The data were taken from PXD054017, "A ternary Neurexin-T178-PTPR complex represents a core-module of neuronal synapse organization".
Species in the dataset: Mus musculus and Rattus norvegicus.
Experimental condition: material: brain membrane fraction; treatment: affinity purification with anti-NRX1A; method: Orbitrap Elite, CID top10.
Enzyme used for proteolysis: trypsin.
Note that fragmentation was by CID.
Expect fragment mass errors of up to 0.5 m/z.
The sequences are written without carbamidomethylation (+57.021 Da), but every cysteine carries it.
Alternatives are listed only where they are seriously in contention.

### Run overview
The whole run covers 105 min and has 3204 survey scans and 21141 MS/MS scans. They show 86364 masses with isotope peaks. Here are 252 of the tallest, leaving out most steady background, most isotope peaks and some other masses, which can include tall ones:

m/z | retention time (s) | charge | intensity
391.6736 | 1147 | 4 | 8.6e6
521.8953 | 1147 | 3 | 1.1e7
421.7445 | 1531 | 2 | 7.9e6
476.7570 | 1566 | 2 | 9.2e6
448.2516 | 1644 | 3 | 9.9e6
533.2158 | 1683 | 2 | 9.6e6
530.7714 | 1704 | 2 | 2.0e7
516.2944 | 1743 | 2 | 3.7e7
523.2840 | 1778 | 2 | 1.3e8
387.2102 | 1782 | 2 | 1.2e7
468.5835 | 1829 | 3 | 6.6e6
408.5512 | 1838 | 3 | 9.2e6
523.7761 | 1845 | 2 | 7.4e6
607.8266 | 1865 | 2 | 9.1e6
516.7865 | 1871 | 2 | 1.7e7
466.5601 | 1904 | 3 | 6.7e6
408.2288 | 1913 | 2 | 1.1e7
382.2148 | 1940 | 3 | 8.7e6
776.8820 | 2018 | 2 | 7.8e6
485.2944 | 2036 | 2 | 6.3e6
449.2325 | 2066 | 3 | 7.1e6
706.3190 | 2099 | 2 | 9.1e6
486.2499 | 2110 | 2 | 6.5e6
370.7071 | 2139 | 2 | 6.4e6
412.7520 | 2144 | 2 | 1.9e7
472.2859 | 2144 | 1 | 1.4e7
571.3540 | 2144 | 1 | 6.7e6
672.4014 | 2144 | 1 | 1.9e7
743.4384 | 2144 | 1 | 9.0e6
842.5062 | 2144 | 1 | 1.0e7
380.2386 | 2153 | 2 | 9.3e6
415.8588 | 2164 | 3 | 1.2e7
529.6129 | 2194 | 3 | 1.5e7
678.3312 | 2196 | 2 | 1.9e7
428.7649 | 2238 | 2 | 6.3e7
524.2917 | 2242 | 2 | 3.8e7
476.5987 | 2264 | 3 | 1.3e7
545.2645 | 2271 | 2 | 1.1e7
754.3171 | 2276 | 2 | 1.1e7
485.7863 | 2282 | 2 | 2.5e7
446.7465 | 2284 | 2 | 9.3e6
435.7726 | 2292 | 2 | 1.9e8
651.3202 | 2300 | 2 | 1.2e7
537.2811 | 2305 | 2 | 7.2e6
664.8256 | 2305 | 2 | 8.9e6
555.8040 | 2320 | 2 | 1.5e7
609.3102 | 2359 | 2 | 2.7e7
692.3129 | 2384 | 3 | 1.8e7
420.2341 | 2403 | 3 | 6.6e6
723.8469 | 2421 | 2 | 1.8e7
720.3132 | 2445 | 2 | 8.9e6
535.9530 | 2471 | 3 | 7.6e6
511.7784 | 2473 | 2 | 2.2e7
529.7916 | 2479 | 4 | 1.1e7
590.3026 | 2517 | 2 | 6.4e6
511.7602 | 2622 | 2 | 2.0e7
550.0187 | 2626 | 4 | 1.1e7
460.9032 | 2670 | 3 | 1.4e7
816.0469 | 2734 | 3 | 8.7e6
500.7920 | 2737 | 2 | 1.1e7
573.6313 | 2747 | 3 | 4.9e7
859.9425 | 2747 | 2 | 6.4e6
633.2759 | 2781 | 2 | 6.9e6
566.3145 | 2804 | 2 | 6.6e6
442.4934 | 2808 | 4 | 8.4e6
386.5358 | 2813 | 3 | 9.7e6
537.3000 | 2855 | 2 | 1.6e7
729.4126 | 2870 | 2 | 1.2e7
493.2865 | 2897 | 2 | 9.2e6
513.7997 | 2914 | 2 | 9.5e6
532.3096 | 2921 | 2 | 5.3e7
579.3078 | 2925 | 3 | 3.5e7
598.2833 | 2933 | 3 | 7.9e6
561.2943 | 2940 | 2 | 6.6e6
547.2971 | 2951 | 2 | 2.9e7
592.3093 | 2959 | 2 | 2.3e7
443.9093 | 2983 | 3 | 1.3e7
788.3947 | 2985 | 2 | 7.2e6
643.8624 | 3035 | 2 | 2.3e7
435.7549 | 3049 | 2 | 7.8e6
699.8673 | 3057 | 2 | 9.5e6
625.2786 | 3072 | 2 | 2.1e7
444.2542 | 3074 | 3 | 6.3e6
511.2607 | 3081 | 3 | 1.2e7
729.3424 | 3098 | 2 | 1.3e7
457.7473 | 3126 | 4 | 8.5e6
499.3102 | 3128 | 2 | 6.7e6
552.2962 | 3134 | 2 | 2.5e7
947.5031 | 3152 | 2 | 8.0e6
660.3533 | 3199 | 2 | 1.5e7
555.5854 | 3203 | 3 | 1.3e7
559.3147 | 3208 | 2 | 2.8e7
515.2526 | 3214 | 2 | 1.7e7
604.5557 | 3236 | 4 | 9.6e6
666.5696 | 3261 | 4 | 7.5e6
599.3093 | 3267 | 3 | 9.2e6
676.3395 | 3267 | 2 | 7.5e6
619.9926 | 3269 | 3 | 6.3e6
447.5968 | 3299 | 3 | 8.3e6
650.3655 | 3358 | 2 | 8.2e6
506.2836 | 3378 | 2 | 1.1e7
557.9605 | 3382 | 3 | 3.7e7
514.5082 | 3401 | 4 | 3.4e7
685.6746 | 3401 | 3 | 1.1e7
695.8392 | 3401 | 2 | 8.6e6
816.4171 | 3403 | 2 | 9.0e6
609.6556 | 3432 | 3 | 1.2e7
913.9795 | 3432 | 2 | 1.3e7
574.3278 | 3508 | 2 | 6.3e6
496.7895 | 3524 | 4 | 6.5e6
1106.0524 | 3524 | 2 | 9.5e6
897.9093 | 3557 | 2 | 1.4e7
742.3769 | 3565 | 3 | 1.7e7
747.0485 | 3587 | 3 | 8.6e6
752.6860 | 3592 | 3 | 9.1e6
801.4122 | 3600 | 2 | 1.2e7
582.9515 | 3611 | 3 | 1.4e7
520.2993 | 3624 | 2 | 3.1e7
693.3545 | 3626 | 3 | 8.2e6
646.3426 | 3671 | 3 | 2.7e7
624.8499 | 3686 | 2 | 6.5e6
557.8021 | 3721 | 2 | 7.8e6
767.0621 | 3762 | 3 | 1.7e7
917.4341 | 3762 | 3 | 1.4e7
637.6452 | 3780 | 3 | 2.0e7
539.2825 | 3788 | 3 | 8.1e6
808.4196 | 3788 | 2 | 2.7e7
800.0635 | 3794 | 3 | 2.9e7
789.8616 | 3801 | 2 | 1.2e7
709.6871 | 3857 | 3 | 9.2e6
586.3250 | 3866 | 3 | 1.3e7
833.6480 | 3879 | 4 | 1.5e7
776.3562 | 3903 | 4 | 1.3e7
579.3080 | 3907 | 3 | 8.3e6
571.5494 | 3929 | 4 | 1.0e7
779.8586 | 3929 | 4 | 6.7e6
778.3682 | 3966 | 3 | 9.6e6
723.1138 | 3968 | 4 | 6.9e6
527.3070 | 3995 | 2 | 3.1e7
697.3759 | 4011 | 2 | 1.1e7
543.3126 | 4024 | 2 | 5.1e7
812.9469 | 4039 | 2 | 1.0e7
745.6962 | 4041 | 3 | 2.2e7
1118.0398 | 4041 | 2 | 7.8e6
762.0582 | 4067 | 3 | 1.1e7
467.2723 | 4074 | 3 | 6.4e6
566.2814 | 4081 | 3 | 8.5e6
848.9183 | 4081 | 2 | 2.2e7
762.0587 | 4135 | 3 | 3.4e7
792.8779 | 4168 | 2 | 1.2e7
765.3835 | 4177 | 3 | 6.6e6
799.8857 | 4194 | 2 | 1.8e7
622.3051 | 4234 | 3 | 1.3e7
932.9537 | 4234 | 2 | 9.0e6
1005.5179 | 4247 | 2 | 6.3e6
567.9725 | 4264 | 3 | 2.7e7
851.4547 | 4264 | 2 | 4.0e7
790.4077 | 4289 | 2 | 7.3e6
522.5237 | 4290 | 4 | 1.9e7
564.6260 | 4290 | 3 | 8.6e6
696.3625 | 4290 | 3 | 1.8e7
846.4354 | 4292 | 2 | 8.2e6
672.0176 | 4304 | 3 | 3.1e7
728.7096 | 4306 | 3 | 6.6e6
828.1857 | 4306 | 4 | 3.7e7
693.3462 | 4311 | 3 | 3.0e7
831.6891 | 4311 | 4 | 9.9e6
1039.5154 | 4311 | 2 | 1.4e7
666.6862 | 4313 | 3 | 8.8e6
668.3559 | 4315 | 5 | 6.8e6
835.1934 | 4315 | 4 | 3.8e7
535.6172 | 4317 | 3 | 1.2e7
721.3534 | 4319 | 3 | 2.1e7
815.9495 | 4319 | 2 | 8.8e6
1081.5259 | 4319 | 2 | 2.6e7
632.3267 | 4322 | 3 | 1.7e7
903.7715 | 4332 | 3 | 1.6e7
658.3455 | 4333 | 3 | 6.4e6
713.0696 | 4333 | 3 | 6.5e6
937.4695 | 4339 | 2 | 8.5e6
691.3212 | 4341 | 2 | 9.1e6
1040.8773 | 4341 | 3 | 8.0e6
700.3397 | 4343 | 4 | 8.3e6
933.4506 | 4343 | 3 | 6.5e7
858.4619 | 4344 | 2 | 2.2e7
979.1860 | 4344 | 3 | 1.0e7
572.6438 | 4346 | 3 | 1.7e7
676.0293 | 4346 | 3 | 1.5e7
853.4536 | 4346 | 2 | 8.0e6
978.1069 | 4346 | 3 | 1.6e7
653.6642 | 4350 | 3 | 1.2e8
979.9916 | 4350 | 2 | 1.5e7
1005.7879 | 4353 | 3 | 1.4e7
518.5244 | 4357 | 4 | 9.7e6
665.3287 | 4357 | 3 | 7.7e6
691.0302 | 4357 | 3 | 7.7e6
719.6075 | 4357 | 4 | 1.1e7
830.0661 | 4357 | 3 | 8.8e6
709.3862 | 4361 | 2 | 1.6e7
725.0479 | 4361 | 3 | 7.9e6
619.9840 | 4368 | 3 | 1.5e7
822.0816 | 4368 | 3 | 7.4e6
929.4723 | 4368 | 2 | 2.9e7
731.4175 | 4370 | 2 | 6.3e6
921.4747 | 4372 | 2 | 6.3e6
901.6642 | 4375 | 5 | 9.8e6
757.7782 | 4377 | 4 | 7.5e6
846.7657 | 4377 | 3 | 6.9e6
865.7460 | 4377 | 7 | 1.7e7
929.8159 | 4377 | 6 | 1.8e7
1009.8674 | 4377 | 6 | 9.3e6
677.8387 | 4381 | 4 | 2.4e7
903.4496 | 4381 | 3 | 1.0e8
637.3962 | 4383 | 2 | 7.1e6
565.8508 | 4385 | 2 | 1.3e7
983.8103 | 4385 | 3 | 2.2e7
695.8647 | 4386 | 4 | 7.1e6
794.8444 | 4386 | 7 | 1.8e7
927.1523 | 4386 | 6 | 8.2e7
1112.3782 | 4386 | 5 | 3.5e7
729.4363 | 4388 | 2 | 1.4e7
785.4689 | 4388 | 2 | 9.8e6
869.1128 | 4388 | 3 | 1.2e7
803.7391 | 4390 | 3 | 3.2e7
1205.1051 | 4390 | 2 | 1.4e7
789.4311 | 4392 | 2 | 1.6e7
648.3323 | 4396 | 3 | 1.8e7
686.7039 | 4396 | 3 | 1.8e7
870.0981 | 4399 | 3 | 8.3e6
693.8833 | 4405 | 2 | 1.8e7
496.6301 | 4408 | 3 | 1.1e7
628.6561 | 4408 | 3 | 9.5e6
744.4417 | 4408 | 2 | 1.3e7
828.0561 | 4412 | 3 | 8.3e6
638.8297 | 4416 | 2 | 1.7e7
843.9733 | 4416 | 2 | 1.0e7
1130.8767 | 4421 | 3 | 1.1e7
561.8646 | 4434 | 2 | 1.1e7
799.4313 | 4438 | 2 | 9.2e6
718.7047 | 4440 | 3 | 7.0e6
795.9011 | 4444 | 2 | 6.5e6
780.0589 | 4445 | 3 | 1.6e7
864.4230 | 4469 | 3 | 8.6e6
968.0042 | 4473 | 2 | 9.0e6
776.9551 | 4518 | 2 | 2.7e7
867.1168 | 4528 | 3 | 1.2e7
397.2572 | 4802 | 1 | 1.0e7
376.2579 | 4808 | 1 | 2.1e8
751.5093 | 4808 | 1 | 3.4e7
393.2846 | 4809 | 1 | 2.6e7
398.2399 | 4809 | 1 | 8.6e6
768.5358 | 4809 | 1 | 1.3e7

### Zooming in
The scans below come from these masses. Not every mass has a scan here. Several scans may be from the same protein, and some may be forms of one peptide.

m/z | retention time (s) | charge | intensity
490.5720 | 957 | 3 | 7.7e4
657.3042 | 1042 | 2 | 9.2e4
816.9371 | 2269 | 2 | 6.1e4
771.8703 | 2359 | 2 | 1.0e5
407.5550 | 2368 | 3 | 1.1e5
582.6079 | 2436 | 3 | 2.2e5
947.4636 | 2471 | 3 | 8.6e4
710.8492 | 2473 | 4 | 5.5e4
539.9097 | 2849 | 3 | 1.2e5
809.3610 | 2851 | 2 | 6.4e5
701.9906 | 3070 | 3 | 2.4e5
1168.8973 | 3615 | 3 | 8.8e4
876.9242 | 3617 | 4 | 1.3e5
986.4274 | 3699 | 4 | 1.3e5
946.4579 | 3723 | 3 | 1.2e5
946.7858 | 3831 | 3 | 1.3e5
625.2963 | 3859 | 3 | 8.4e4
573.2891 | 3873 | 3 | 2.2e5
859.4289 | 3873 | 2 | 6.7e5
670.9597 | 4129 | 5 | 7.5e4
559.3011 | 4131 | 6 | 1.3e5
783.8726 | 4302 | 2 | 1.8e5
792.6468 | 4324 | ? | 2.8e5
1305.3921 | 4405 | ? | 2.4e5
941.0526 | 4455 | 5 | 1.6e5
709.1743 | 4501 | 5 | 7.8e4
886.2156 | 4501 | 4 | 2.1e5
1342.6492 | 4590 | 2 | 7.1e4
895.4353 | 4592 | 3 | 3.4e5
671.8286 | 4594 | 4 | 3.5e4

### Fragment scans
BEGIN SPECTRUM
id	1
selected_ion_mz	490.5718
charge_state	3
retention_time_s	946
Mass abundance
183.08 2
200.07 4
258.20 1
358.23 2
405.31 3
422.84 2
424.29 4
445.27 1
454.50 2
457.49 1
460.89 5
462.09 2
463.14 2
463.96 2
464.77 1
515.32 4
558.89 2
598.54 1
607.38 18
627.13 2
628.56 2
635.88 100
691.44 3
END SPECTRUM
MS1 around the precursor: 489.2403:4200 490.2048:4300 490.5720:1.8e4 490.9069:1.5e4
Matches:
  AQGPSGQEAESPRR	90%
Protein: Protein bassoon (Bsn, O88737)
Interpreted peaks:
y10(2+)	558.89
y11(2+)	607.38
y12(2+)	635.88
b2	200.07
b2-NH3	183.08

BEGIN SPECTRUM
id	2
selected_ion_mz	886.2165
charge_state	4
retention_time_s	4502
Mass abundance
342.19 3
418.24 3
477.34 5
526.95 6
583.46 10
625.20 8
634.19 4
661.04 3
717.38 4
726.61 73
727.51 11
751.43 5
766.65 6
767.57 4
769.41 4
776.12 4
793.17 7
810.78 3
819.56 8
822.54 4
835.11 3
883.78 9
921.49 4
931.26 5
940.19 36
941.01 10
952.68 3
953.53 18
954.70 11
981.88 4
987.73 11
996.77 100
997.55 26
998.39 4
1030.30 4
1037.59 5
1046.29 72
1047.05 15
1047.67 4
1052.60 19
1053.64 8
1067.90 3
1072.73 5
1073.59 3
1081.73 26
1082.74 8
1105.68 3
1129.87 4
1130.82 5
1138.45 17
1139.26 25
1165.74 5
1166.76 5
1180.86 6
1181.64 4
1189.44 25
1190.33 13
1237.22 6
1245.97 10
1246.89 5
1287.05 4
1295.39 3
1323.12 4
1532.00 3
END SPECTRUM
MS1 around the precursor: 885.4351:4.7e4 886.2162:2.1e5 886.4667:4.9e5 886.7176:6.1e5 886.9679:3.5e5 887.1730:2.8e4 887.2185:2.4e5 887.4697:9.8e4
Matches:
  MPIIQDALAVLTNAVIIPHSGWENSPLQDDRK	99%
Protein: Catenin delta-2 (Ctnnd2, O35927)
Interpreted peaks:
y3	418.24
y14(2+)	835.11
y15(2+)	883.78
y16(2+)	940.19
y17(2+)	996.77
y18(2+)	1046.29
y19(2+)	1081.73
y20(2+)	1138.45
y21(2+)	1189.44
y22(2+)	1245.97
y23(2+)	1295.39
b3	342.19
b5	583.46
b7	769.41
b9	953.53
b10	1052.60
b11	1165.74
b14(2+)	726.61
b7-H2O	751.43
b9+i	954.70
b10+i	1053.64

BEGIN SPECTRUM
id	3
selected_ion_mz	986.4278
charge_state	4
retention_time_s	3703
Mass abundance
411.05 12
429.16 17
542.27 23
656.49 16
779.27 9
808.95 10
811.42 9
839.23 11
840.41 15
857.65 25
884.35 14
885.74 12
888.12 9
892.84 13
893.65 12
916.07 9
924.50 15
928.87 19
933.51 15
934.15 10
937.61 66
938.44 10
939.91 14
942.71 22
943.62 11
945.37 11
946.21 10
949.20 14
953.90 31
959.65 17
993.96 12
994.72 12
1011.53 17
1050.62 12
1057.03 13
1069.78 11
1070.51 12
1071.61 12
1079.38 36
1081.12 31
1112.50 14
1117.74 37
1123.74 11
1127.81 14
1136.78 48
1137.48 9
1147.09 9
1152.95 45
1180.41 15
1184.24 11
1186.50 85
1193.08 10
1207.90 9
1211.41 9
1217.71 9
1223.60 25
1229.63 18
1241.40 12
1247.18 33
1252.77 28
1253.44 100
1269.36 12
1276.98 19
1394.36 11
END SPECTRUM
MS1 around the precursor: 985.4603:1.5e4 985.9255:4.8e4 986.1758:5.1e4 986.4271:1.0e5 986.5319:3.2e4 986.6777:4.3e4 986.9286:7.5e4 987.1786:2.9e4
Matches: no reliable match

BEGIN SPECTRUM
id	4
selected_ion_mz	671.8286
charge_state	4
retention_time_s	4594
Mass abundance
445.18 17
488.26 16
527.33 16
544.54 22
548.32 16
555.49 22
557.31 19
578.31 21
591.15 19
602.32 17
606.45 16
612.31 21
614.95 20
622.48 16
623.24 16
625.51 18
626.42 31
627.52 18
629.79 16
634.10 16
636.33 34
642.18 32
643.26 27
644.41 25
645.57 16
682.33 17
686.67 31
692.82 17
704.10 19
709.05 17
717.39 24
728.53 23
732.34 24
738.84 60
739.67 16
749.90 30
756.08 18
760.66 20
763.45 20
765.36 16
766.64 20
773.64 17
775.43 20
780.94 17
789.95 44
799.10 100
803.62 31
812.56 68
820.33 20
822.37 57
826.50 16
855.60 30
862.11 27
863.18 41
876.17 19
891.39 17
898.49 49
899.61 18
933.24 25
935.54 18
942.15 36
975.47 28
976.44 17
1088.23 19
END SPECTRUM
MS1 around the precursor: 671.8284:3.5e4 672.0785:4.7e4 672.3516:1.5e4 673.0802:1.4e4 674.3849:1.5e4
Matches:
  ECDGLTDALLYVIQSALGSSEIDSK	90%
Protein: Catenin delta-2 (Ctnnd2, O35927)
Interpreted peaks:
y5	591.15
y7	765.36
y8	822.37
y9	935.54
y14(2+)	717.39
y15(2+)	799.10
y16(2+)	855.60
b9	975.47
b13(2+)	732.34
b9+i	976.44

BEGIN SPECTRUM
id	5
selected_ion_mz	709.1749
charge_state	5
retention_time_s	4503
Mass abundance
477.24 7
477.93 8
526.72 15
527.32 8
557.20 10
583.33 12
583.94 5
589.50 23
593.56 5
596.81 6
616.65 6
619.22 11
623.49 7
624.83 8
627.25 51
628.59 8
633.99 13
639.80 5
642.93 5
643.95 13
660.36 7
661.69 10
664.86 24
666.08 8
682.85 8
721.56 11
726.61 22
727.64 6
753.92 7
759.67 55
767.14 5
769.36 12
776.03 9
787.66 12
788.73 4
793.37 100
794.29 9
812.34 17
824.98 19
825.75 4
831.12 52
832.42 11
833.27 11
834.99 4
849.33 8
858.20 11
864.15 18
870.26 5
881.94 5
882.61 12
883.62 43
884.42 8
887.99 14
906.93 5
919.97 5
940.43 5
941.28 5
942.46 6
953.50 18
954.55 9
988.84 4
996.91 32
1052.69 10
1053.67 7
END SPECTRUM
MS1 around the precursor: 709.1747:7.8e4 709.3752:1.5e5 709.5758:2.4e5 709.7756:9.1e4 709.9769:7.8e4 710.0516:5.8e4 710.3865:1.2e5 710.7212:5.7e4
Same neutral mass as scan 2, in a different charge state and at about the same time. Shared peaks include scan 2's b5, b7, b9, b10, y15(2+) and y17(2+).
Matches:
  MPIIQDALAVLTNAVIIPHSGWENSPLQDDRK	90%
Protein: Catenin delta-2 (Ctnnd2, O35927)
Interpreted peaks:
y15(2+)	883.62
y16(3+)	627.25
y17(2+)	996.91
y17(3+)	664.86
y19(3+)	721.56
y20(3+)	759.67
y21(3+)	793.37
y22(3+)	831.12
b5	583.33
b7	769.36
b8	882.61
b9	953.50
b10	1052.69
b16(2+)	832.42
b9+i	954.55
b10+i	1053.67

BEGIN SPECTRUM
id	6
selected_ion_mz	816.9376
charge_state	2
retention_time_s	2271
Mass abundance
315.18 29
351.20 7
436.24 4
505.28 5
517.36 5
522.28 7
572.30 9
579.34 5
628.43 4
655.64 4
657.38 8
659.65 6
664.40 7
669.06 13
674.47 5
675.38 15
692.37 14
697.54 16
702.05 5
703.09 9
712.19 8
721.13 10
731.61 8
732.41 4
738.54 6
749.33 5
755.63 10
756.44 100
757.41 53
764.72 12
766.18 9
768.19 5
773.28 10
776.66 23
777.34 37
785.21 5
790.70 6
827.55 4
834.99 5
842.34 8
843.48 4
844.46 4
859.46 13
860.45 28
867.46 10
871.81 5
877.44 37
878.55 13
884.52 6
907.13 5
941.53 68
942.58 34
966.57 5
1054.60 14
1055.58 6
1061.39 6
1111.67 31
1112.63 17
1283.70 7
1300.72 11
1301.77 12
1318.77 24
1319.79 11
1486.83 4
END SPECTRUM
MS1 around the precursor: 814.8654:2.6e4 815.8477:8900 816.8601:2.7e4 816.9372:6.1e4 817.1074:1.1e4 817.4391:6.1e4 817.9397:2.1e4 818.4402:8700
Matches:
  [Gln->pyro-Glu]-QKGPQGLGQPSGSLPAK	99%
Protein: Protein bassoon (Bsn, O88737)
Interpreted peaks:
y3	315.18
y6	572.30
y8	756.44
y9	884.52
y10	941.53
y11	1054.60
y12	1111.67
y14(2+)	669.06
y15(2+)	697.54
b5	522.28
b6	579.34
b7	692.37
b8	749.33
b9	877.44
b14	1318.77
b16	1486.83
y8-H2O	738.54
y9-NH3	867.46
b5-NH3	505.28
b7-H2O	674.47
b7-NH3	675.38
b9-H2O	859.46
b9-NH3	860.45
b14-H2O	1300.72
a7	664.40
y8+i	757.41
b9+i	878.55
y10+i	942.58
y11+i	1055.58
y12+i	1112.63
b14+i	1319.79

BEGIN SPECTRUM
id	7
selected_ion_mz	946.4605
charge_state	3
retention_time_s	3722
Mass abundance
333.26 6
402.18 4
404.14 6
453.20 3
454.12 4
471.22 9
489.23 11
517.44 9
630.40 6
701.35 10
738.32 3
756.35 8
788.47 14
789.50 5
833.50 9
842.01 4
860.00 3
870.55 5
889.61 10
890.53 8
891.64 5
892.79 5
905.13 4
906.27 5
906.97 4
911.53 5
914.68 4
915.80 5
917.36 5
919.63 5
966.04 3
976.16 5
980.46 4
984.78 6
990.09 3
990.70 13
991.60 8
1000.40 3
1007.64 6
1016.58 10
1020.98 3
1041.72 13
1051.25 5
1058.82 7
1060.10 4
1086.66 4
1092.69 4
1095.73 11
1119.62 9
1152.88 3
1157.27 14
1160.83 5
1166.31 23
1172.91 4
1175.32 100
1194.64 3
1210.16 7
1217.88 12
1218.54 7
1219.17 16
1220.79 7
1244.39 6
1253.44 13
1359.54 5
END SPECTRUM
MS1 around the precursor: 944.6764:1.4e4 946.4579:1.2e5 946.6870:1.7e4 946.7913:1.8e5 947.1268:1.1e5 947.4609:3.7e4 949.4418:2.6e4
Matches:
  NSSLSPGLNTSNGDGSETETTSAILASVK	99%
Protein: Catenin delta-2 (Ctnnd2, O35927)
Interpreted peaks:
y3	333.26
y4	404.14
y5	517.44
y6	630.40
y8	788.47
y9	889.61
y10	990.70
y11	1119.62
y12	1220.79
y17(2+)	833.50
y20(2+)	984.78
y21(2+)	1041.72
y24(2+)	1175.32
y25(2+)	1218.54
b4	402.18
b5	489.23
b8	756.35
b9	870.55
b18(2+)	860.00
b25(2+)	1217.88
b26(2+)	1253.44
y24-H2O(2+)	1166.31
b5-H2O	471.22
b21-H2O(2+)	1016.58
b23-H2O(2+)	1095.73
y7 or b15(2+)	701.35
y8+i	789.50
y10+i	991.60

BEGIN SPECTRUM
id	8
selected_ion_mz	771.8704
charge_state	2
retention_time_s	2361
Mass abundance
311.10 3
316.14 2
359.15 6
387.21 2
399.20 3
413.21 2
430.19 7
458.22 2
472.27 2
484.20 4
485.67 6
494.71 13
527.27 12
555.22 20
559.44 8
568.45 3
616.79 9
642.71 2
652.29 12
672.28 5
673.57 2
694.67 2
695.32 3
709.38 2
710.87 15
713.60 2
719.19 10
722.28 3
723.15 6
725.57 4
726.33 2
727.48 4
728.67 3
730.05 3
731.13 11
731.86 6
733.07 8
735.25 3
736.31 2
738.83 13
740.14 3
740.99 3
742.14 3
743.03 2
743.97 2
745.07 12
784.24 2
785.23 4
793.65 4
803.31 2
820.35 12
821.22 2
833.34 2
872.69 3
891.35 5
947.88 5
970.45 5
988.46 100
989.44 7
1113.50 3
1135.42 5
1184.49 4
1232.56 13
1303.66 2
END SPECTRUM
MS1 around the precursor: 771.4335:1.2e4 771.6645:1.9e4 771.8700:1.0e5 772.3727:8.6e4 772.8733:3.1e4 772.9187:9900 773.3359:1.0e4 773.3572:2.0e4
Matches:
  [Gln->pyro-Glu]-QKAPFPATCEAPSR	99%
Protein: Protein bassoon (Bsn, O88737)
Interpreted peaks:
y3	359.15
y4	430.19
y6	719.19
y7	820.35
y8	891.35
y9	988.46
y9(2+)	494.71
y10	1135.42
y11	1232.56
y11(2+)	616.79
y12	1303.66
b3	311.10
b5	555.22
b6	652.29
b10	1113.50
b11	1184.49
y4-NH3	413.21
y7-NH3	803.31
y9-H2O	970.45
a5	527.27
a7	695.32
y10-H2O(2+) or y5	559.44
y7+i	821.22
y9+i	989.44

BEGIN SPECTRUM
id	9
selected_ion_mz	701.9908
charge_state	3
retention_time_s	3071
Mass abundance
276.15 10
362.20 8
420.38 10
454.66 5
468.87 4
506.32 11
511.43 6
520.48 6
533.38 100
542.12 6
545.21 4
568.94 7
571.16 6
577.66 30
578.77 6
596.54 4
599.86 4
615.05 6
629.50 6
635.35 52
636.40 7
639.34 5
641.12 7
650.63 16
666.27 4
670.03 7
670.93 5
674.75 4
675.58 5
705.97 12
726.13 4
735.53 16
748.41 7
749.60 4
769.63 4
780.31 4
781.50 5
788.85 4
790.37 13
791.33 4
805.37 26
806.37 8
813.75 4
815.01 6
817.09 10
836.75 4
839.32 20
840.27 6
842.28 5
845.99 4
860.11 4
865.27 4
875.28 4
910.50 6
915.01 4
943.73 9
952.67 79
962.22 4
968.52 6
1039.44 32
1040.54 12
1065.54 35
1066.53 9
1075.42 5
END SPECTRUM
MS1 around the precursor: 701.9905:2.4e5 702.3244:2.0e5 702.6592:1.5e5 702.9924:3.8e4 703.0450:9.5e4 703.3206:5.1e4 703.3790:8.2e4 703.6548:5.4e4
Matches:
  SLPEHFQAEPYGLEDDTR	99%
Protein: Splicing regulator ARVCF (Arvcf, P98203)
Interpreted peaks:
y2	276.15
y4	506.32
y5	635.35
y6	748.41
y7	805.37
y8	968.52
y9	1065.54
y9(2+)	533.38
y16(2+)	952.67
b7(2+)	420.38
b8	910.50
b9	1039.44
b9(2+)	520.48
b10(2+)	568.94
b11(2+)	650.63
b13(2+)	735.53
b16(2+)	915.01
y16-H2O(2+)	943.73
b7 or y14(2+)	839.32
y5+i	636.40
y6+i	749.60
y7+i	806.37
b9+i	1040.54
y9+i	1066.53

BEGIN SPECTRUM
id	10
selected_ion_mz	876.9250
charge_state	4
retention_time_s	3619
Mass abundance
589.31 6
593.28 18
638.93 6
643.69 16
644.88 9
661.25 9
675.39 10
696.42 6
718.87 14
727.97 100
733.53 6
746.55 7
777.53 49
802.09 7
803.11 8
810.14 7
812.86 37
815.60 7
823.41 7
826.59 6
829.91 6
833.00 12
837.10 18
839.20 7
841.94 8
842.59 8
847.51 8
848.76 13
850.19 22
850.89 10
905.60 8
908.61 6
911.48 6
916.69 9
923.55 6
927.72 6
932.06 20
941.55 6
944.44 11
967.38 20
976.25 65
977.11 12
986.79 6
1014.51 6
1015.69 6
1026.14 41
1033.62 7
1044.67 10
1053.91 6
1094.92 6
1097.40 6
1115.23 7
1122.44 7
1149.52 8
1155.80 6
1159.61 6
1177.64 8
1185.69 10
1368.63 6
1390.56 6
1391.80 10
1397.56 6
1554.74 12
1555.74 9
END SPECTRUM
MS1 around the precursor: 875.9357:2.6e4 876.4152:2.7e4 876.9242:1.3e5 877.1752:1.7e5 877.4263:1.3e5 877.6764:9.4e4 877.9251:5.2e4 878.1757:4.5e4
Matches:
  LQGCTTPAGQYVDYPASAAVPATPSGPTAFQQPR	99%
Protein: Protein bassoon (Bsn, O88737)
Interpreted peaks:
y5	675.39
y6	746.55
y7	847.51
y8	944.44
y11	1185.69
y11(2+)	593.28
y14(2+)	727.97
y15(2+)	777.53
y16(2+)	812.86
y17(2+)	848.76
y19(2+)	927.72
y20(2+)	976.25
y22(2+)	1115.23
b6	661.25
b10	1014.51
b11	1177.64
b13	1391.80
b14	1554.74
b17(2+)	905.60
b20(2+)	1026.14
b11-H2O	1159.61
b18-H2O(2+)	932.06
b14+i	1555.74

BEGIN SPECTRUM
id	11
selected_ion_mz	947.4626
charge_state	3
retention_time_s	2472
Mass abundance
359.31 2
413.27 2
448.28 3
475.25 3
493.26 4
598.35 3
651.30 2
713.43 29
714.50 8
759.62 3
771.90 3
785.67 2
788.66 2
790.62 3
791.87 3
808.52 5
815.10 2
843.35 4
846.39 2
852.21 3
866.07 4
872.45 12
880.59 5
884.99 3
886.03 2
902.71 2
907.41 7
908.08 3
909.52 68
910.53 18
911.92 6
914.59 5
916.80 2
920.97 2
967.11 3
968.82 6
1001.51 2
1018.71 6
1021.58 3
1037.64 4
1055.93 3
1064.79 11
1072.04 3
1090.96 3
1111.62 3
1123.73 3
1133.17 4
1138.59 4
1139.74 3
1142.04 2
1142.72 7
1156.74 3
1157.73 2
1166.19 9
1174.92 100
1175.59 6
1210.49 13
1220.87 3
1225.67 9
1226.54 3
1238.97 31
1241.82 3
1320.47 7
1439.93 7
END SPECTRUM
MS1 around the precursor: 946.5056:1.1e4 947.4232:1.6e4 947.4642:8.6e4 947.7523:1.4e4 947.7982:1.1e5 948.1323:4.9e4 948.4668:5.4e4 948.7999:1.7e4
Matches:
  NSYGAPAEDIKQNQVSTQPVPQEPSR	99%
Protein: Catenin delta-2 (Ctnnd2, O35927)
Interpreted peaks:
y3	359.31
y6	713.43
y8	909.52
y9	1037.64
y10	1138.59
y11	1225.67
y21(2+)	1174.92
y22(2+)	1210.49
y23(2+)	1238.97
b5	493.26
b15(2+)	808.52
b20(2+)	1064.79
b23(2+)	1241.82
y5-H2O	598.35
b5-H2O	475.25
b10-NH3	1001.51
y6+i	714.50
y8+i	910.53
y10+i	1139.74
y11+i	1226.54

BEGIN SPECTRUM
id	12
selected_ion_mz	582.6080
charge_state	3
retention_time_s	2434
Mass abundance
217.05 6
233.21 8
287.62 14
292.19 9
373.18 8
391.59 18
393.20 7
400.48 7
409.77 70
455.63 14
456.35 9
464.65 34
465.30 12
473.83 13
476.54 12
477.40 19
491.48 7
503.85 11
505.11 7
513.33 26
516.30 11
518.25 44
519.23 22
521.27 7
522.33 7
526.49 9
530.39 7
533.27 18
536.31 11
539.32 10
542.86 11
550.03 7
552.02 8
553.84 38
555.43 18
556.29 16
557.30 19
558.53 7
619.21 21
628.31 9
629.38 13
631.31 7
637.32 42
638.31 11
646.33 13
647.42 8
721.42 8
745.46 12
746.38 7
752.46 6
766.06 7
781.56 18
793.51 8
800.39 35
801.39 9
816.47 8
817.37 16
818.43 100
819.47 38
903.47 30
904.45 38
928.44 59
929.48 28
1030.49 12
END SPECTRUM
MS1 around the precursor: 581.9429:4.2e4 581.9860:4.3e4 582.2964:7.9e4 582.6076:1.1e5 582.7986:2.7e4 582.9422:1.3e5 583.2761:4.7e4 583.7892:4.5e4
Matches:
  KDYETYQPFPNSTR	99%
Protein: Catenin delta-2 (Ctnnd2, O35927)
Interpreted peaks:
y4	477.40
y6	721.42
y7	818.43
y7(2+)	409.77
y8(2+)	473.83
y9(2+)	555.43
b4	536.31
b5	637.32
b6	800.39
b7	928.44
b7(2+)	464.65
b8(2+)	513.33
y5-NH3	557.30
b4-H2O	518.25
b5+i	638.31
b6+i	801.39
y7+i	819.47
b7+i	929.48

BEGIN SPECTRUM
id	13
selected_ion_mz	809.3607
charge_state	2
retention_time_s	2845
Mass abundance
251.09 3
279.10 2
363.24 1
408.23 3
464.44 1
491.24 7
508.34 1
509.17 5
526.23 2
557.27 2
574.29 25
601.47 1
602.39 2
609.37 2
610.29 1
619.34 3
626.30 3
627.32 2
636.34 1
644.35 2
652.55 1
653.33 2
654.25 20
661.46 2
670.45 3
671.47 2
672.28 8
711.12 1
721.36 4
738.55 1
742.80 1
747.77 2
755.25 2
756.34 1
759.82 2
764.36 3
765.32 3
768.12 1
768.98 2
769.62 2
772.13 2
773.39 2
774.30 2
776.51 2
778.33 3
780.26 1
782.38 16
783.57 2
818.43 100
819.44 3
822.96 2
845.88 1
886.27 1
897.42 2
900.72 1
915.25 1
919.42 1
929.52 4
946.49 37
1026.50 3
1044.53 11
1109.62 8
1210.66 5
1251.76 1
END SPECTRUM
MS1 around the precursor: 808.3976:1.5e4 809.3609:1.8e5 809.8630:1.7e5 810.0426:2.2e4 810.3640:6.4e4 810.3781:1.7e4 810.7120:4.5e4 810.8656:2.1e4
Against scan 12, the neutral mass is about 128.10 Da lighter. Shared peaks include scan 12's y6 and y7. Moved by the same mass: that scan's b4 to 408.23 (b3 here), b5 to 509.17 (b4 here), b6 to 672.28 (b5 here).
Matches:
  DYETYQPFPNSTR	99%
Protein: Catenin delta-2 (Ctnnd2, O35927)
Interpreted peaks:
y5	574.29
y6	721.36
y7	818.43
y8	946.49
y9	1109.62
y10	1210.66
y11(2+)	670.45
b2	279.10
b3	408.23
b4	509.17
b5	672.28
b8	1044.53
y8-NH3	929.52
b4-H2O	491.24
b5-H2O	654.25
b6-H2O	782.38
b8-H2O	1026.50
a2	251.09
b6-H2O+i	783.57
y7+i	819.44

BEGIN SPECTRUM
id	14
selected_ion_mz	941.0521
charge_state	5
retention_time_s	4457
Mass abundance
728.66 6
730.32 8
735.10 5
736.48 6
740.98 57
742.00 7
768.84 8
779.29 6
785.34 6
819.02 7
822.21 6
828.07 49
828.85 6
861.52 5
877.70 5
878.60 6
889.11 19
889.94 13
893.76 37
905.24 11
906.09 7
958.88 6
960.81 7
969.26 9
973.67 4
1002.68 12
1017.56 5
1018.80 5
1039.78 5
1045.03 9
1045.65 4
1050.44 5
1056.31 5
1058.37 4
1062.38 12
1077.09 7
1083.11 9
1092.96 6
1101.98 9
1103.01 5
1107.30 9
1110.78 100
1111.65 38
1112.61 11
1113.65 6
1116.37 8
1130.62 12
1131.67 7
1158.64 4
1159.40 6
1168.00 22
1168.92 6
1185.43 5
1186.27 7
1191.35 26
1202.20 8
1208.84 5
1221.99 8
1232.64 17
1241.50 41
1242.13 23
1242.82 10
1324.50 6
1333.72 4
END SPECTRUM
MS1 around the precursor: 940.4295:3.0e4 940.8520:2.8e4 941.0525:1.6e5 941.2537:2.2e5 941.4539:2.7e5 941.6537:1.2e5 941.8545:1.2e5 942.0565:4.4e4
Matches:
  EFGWRDPELPEVIQMLQHQFPSVQSNAAAYLQHLCFGDN[Deamidated]K	20%
  EFGWRDPELPEVIQMLQHQFPSVQSNAAAYLQHLCFGDNK picked at isotope +1	20%
  EFGWRDPELPEVIQ[Deamidated]MLQHQFPSVQSNAAAYLQHLCFGDNK	10%
  EFGWRDPELPEVIQMLQ[Deamidated]HQFPSVQSNAAAYLQHLCFGDNK	10%
Protein: Catenin delta-2 (Ctnnd2, O35927), if the peptide is right
Interpreted peaks, assuming the first:
y10	1232.64
y20(2+)	1110.78
y26(3+)	1002.68
y28(3+)	1083.11
y31(3+)	1191.35
b8	1017.56
b9	1130.62
b19(2+)	1168.00
b20(2+)	1241.50
b20(3+)	828.07
y20(3+) or y6	740.98
b9+i	1131.67

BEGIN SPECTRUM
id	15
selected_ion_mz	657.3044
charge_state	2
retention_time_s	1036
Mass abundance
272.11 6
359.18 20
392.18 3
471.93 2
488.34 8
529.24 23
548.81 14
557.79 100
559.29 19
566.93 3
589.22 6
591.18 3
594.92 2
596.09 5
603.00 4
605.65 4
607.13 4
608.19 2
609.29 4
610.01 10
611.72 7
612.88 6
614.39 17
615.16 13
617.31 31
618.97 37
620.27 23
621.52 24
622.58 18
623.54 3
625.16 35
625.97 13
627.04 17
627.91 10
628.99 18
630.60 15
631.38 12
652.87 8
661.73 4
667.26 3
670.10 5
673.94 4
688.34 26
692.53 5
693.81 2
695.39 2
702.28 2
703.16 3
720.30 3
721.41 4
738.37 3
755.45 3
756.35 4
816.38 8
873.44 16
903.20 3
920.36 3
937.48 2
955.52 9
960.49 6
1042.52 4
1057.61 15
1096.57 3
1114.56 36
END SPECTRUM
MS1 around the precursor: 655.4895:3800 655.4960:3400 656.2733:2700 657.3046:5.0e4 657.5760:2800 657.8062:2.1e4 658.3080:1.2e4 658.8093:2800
Matches:
  AQGPSGQEAESPR	99%
Protein: Protein bassoon (Bsn, O88737)
Interpreted peaks:
y2	272.11
y3	359.18
y4	488.34
y5	559.29
y6	688.34
y7	816.38
y8	873.44
y9	960.49
y10	1057.61
y10(2+)	529.24
y11	1114.56
y11(2+)	557.79
b8	755.45
b10	955.52
b11	1042.52
y11-H2O	1096.57
y11-H2O(2+)	548.81
b7-NH3	609.29
b8-NH3	738.37
b10-H2O	937.48

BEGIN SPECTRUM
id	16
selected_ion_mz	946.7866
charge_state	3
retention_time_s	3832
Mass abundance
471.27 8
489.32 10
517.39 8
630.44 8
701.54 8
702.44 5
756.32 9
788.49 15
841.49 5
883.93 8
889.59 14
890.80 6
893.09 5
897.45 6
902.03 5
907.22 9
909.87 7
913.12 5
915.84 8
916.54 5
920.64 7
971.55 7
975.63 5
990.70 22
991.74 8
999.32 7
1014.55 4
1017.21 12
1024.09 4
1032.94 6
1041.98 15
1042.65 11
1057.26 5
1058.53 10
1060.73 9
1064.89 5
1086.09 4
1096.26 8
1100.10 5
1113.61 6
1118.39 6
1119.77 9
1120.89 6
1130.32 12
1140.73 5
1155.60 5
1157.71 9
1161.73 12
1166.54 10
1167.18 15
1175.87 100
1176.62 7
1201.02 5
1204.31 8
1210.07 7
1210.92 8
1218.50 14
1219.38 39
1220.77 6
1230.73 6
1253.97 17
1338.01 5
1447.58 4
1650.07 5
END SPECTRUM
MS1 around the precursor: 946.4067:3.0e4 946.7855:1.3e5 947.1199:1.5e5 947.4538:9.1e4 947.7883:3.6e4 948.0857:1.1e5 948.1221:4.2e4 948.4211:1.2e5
Compared with scan 7, the neutral mass is about 0.98 Da heavier. The peaks in common include that scan's y5, y6, y8, y9, y10, y11, y12 and y21(2+).
Matches:
  NSSLSPGLNTSN[Deamidated]GDGSETETTSAILASVK	90%
Protein: Catenin delta-2 (Ctnnd2, O35927)
Interpreted peaks:
y5	517.39
y6	630.44
y7	701.54
y8	788.49
y9	889.59
y10	990.70
y11	1119.77
y12	1220.77
y21(2+)	1041.98
y24(2+)	1175.87
y25(2+)	1219.38
b5	489.32
b8	756.32
b10	971.55
b11	1058.53
b13	1230.73
b20(2+)	975.63
b24(2+)	1161.73
b26(2+)	1253.97
y24-H2O(2+)	1166.54
b5-H2O	471.27
b12-H2O	1155.60
b19-H2O(2+)	915.84
b21-H2O(2+)	1017.21
b22-H2O(2+)	1060.73
y10+i	991.74
y11+i	1120.89

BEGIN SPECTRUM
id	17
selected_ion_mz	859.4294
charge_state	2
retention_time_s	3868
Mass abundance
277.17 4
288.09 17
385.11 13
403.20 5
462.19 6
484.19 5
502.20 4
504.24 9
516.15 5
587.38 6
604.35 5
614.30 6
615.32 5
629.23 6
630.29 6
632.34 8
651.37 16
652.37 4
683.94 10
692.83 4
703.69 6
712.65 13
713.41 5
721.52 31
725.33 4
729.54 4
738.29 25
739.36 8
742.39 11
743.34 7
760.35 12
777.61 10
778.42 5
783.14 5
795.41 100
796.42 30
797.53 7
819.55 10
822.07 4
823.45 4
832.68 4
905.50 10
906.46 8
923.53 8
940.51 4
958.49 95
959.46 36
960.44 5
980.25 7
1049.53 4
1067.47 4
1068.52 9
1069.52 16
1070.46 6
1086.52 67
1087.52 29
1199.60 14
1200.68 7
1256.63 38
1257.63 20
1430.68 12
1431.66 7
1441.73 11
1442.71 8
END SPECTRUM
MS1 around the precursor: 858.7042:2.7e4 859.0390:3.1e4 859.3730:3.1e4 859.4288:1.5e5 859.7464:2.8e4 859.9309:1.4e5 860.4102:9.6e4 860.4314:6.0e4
Matches:
  YLGQGLQYGSFTDLR	99%
Protein: Protein bassoon (Bsn, O88737)
Interpreted peaks:
y2	288.09
y3	403.20
y4	504.24
y5	651.37
y6	738.29
y7	795.41
y8	958.49
y9	1086.52
y10	1199.60
y11	1256.63
y12(2+)	692.83
y13	1441.73
y13(2+)	721.52
b2	277.17
b4	462.19
b6	632.34
b7	760.35
b8	923.53
b10	1067.47
b13	1430.68
y8-H2O	940.51
y9-H2O	1068.52
y9-NH3	1069.52
y12-H2O(2+)	683.94
b5-NH3	502.20
b6-H2O	614.30
b7-H2O	742.39
b8-H2O	905.50
b10-H2O	1049.53
a6	604.35
y5+i	652.37
y6+i	739.36
y7+i	796.42
y8+i	959.46
y9-NH3+i	1070.46
y9+i	1087.52
y10+i	1200.68
y11+i	1257.63
b13+i	1431.66
y13+i	1442.71

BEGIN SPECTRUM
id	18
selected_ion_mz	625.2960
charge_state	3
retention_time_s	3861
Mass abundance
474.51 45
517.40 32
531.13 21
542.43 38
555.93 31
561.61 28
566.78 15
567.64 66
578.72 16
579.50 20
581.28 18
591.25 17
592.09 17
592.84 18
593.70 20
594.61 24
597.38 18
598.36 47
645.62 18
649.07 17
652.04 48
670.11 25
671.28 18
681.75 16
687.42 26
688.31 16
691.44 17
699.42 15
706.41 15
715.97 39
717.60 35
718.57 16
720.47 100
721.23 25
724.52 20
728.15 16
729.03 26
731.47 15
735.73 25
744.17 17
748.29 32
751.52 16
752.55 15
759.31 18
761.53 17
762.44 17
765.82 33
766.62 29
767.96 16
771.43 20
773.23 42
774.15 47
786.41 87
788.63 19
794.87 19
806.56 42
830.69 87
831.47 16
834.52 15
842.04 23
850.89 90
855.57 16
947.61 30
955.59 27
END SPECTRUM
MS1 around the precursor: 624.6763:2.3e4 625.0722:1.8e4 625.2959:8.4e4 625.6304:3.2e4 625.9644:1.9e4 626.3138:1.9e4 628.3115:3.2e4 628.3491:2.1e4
Matches:
  [Acetyl]-MEDCNVHSAASILASVK	99%
Protein: Splicing regulator ARVCF (Arvcf, P98203)
Interpreted peaks:
y5	517.40
y7	717.60
y8	788.63
y11(2+)	542.43
y13(2+)	649.07
y14(2+)	729.03
y15(2+)	786.41
y16(2+)	850.89
b10(2+)	579.50
b13(2+)	735.73
b14(2+) or y8-NH3	771.43
y7+i	718.57

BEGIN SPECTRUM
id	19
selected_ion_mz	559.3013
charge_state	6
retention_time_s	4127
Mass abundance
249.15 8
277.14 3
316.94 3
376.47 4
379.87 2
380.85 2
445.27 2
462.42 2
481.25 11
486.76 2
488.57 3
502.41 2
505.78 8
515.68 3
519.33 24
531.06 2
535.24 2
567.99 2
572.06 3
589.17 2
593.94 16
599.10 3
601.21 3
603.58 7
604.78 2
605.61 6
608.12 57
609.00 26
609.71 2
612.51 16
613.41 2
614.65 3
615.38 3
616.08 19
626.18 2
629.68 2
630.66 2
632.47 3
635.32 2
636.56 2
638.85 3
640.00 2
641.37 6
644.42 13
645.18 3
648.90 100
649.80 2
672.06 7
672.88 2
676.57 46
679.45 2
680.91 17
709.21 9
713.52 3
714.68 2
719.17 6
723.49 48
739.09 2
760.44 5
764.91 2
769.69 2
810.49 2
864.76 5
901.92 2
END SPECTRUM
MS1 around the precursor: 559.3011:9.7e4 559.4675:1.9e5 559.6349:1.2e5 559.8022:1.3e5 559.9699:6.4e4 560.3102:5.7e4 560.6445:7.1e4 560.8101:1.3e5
Against scan 17, this peptide measures about 1632.92 Da heavier. The peaks in common include scan 17's b2, b6 and b7.
Matches:
  YLGQGLQYGSFTDLRHPTDLLSHPLPLRR	99%
Protein: Protein bassoon (Bsn, O88737)
Interpreted peaks:
b2	277.14
b5	519.33
b6	632.47
b7	760.44
b11(2+)	608.12
b6-NH3	615.38
a2	249.15

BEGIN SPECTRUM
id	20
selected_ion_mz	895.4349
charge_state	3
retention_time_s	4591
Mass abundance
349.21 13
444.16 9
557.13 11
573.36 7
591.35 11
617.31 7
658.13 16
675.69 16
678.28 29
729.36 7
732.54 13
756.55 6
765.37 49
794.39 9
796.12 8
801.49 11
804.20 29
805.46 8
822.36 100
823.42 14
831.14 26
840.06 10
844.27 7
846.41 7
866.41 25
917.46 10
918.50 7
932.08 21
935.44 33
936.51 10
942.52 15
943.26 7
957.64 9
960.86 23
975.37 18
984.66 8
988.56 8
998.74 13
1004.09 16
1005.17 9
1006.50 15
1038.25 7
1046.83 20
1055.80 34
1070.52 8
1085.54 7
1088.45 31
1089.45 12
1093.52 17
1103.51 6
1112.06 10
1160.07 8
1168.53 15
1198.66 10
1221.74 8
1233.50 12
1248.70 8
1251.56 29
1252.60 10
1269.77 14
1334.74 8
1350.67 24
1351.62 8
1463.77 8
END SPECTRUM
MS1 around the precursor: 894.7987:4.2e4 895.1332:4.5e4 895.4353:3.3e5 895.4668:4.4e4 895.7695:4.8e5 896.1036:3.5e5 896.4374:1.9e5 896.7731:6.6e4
The same neutral mass as scan 4, in a different charge state and at about the same time. Shared peaks include scan 4's b9, b13(2+), y5, y7, y8 and y9.
Matches:
  ECDGLTDALLYVIQSALGSSEIDSK	99%
Protein: Catenin delta-2 (Ctnnd2, O35927)
Interpreted peaks:
y3	349.21
y5	591.35
y6	678.28
y7	765.37
y8	822.36
y9	935.44
y10	1006.50
y11	1093.52
y12	1221.74
y13	1334.74
y20(2+)	1055.80
b9	975.37
b10	1088.45
b11	1251.56
b12	1350.67
b12(2+)	675.69
b13	1463.77
b13(2+)	732.54
b15(2+)	840.06
b17(2+)	932.08
b18(2+)	960.86
b19(2+)	1004.09
b22(2+)	1168.53
b24(2+)	1269.77
y5-H2O	573.36
y8-NH3	805.46
y9-H2O	917.46
y10-H2O	988.56
y16-H2O(2+)	846.41
b5-H2O	557.13
b6-H2O	658.13
b8-H2O	844.27
b10-H2O	1070.52
b11-H2O	1233.50
b16-H2O(2+)	866.41
b4-H2O or y4-H2O	444.16
y21(2+) or b21(2+)	1112.06
y8+i	823.42
y9+i	936.51
b10+i	1089.45
b11+i	1252.60
b12+i	1351.62

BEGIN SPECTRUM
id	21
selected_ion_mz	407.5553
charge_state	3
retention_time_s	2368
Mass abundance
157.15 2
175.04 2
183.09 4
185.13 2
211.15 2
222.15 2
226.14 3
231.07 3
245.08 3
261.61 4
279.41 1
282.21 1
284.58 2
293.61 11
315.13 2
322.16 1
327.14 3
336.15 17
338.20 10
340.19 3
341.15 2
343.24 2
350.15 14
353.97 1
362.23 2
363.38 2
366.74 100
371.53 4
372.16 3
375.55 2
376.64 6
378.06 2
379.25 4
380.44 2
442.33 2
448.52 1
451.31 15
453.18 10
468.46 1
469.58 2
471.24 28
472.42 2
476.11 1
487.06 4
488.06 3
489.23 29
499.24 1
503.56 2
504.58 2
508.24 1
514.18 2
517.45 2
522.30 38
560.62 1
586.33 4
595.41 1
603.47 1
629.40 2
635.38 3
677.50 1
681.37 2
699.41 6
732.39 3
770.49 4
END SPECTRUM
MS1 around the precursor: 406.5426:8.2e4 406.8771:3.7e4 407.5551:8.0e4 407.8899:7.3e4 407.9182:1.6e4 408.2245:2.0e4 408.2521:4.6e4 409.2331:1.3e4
Matches:
  [Formyl]-HHSVPIAIYR	80%
  HHS[Formyl]VPIAIYR	5%
Protein: Neurexin-1-beta (Nrxn1, P0DI97)
Interpreted peaks, assuming the first:
y2	338.20
y3	451.31
y3(2+)	226.14
y4	522.30
y5	635.38
y6	732.39
y6(2+)	366.74
b4	489.23
b5	586.33
b5(2+)	293.61
b6	699.41
b6(2+)	350.15
b7	770.49
b3-H2O	372.16
b4-H2O	471.24
b4-H2O+i	472.42

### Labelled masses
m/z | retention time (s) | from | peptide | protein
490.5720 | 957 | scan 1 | AQGPSGQEAESPRR | Bsn
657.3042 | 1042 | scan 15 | AQGPSGQEAESPR | Bsn
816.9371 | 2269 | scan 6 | [Gln->pyro-Glu]-QKGPQGLGQPSGSLPAK | Bsn
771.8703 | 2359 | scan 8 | [Gln->pyro-Glu]-QKAPFPATCEAPSR | Bsn
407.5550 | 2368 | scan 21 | [Formyl]-HHSVPIAIYR (site uncertain) | Nrxn1
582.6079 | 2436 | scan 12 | KDYETYQPFPNSTR | Ctnnd2
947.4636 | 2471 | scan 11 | NSYGAPAEDIKQNQVSTQPVPQEPSR | Ctnnd2
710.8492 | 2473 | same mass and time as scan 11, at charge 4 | NSYGAPAEDIKQNQVSTQPVPQEPSR | Ctnnd2
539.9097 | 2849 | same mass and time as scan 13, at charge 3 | DYETYQPFPNSTR | Ctnnd2
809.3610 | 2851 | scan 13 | DYETYQPFPNSTR | Ctnnd2
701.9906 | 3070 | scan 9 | SLPEHFQAEPYGLEDDTR | Arvcf
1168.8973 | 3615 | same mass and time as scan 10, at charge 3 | LQGCTTPAGQYVDYPASAAVPATPSGPTAFQQPR | Bsn
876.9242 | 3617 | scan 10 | LQGCTTPAGQYVDYPASAAVPATPSGPTAFQQPR | Bsn
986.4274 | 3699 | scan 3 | unknown | -
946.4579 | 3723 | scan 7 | NSSLSPGLNTSNGDGSETETTSAILASVK | Ctnnd2
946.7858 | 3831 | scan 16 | NSSLSPGLNTSN[Deamidated]GDGSETETTSAILASVK | Ctnnd2
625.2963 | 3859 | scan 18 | [Acetyl]-MEDCNVHSAASILASVK | Arvcf
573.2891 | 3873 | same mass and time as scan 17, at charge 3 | YLGQGLQYGSFTDLR | Bsn
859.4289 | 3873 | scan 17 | YLGQGLQYGSFTDLR | Bsn
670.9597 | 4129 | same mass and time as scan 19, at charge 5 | YLGQGLQYGSFTDLRHPTDLLSHPLPLRR | Bsn
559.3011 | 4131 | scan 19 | YLGQGLQYGSFTDLRHPTDLLSHPLPLRR | Bsn
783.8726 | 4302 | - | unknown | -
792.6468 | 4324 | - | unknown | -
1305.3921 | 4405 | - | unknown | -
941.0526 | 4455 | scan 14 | EFGWRDPELPEVIQMLQHQFPSVQSNAAAYLQHLCFGDN[Deamidated]K (only a guess) | Ctnnd2, if the peptide is right
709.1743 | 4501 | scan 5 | MPIIQDALAVLTNAVIIPHSGWENSPLQDDRK | Ctnnd2
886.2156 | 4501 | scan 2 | MPIIQDALAVLTNAVIIPHSGWENSPLQDDRK | Ctnnd2
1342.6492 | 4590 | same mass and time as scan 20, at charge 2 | ECDGLTDALLYVIQSALGSSEIDSK | Ctnnd2
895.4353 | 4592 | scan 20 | ECDGLTDALLYVIQSALGSSEIDSK | Ctnnd2
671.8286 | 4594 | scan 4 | ECDGLTDALLYVIQSALGSSEIDSK | Ctnnd2

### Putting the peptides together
- Scans 1, 6, 8, 10, 15, 17 and 19: 7 peptides of Protein bassoon (Bsn, O88737). These scans cover residues 111-124, 554-570, 2037-2065, 2481-2494 and 3031-3064 of its 3942 residues.
- Scans 2, 4, 5, 7, 11, 12, 13, 16 and 20: 6 peptides of Catenin delta-2 (Ctnnd2, O35927). These scans cover residues 28-56, 669-700, 732-756 and 1148-1187 of its 1247 residues. Scan 14 may belong here too.
- Scans 9 and 18: 2 peptides of Splicing regulator ARVCF (Arvcf, P98203). These scans cover residues 1-17 and 251-268 of its 962 residues.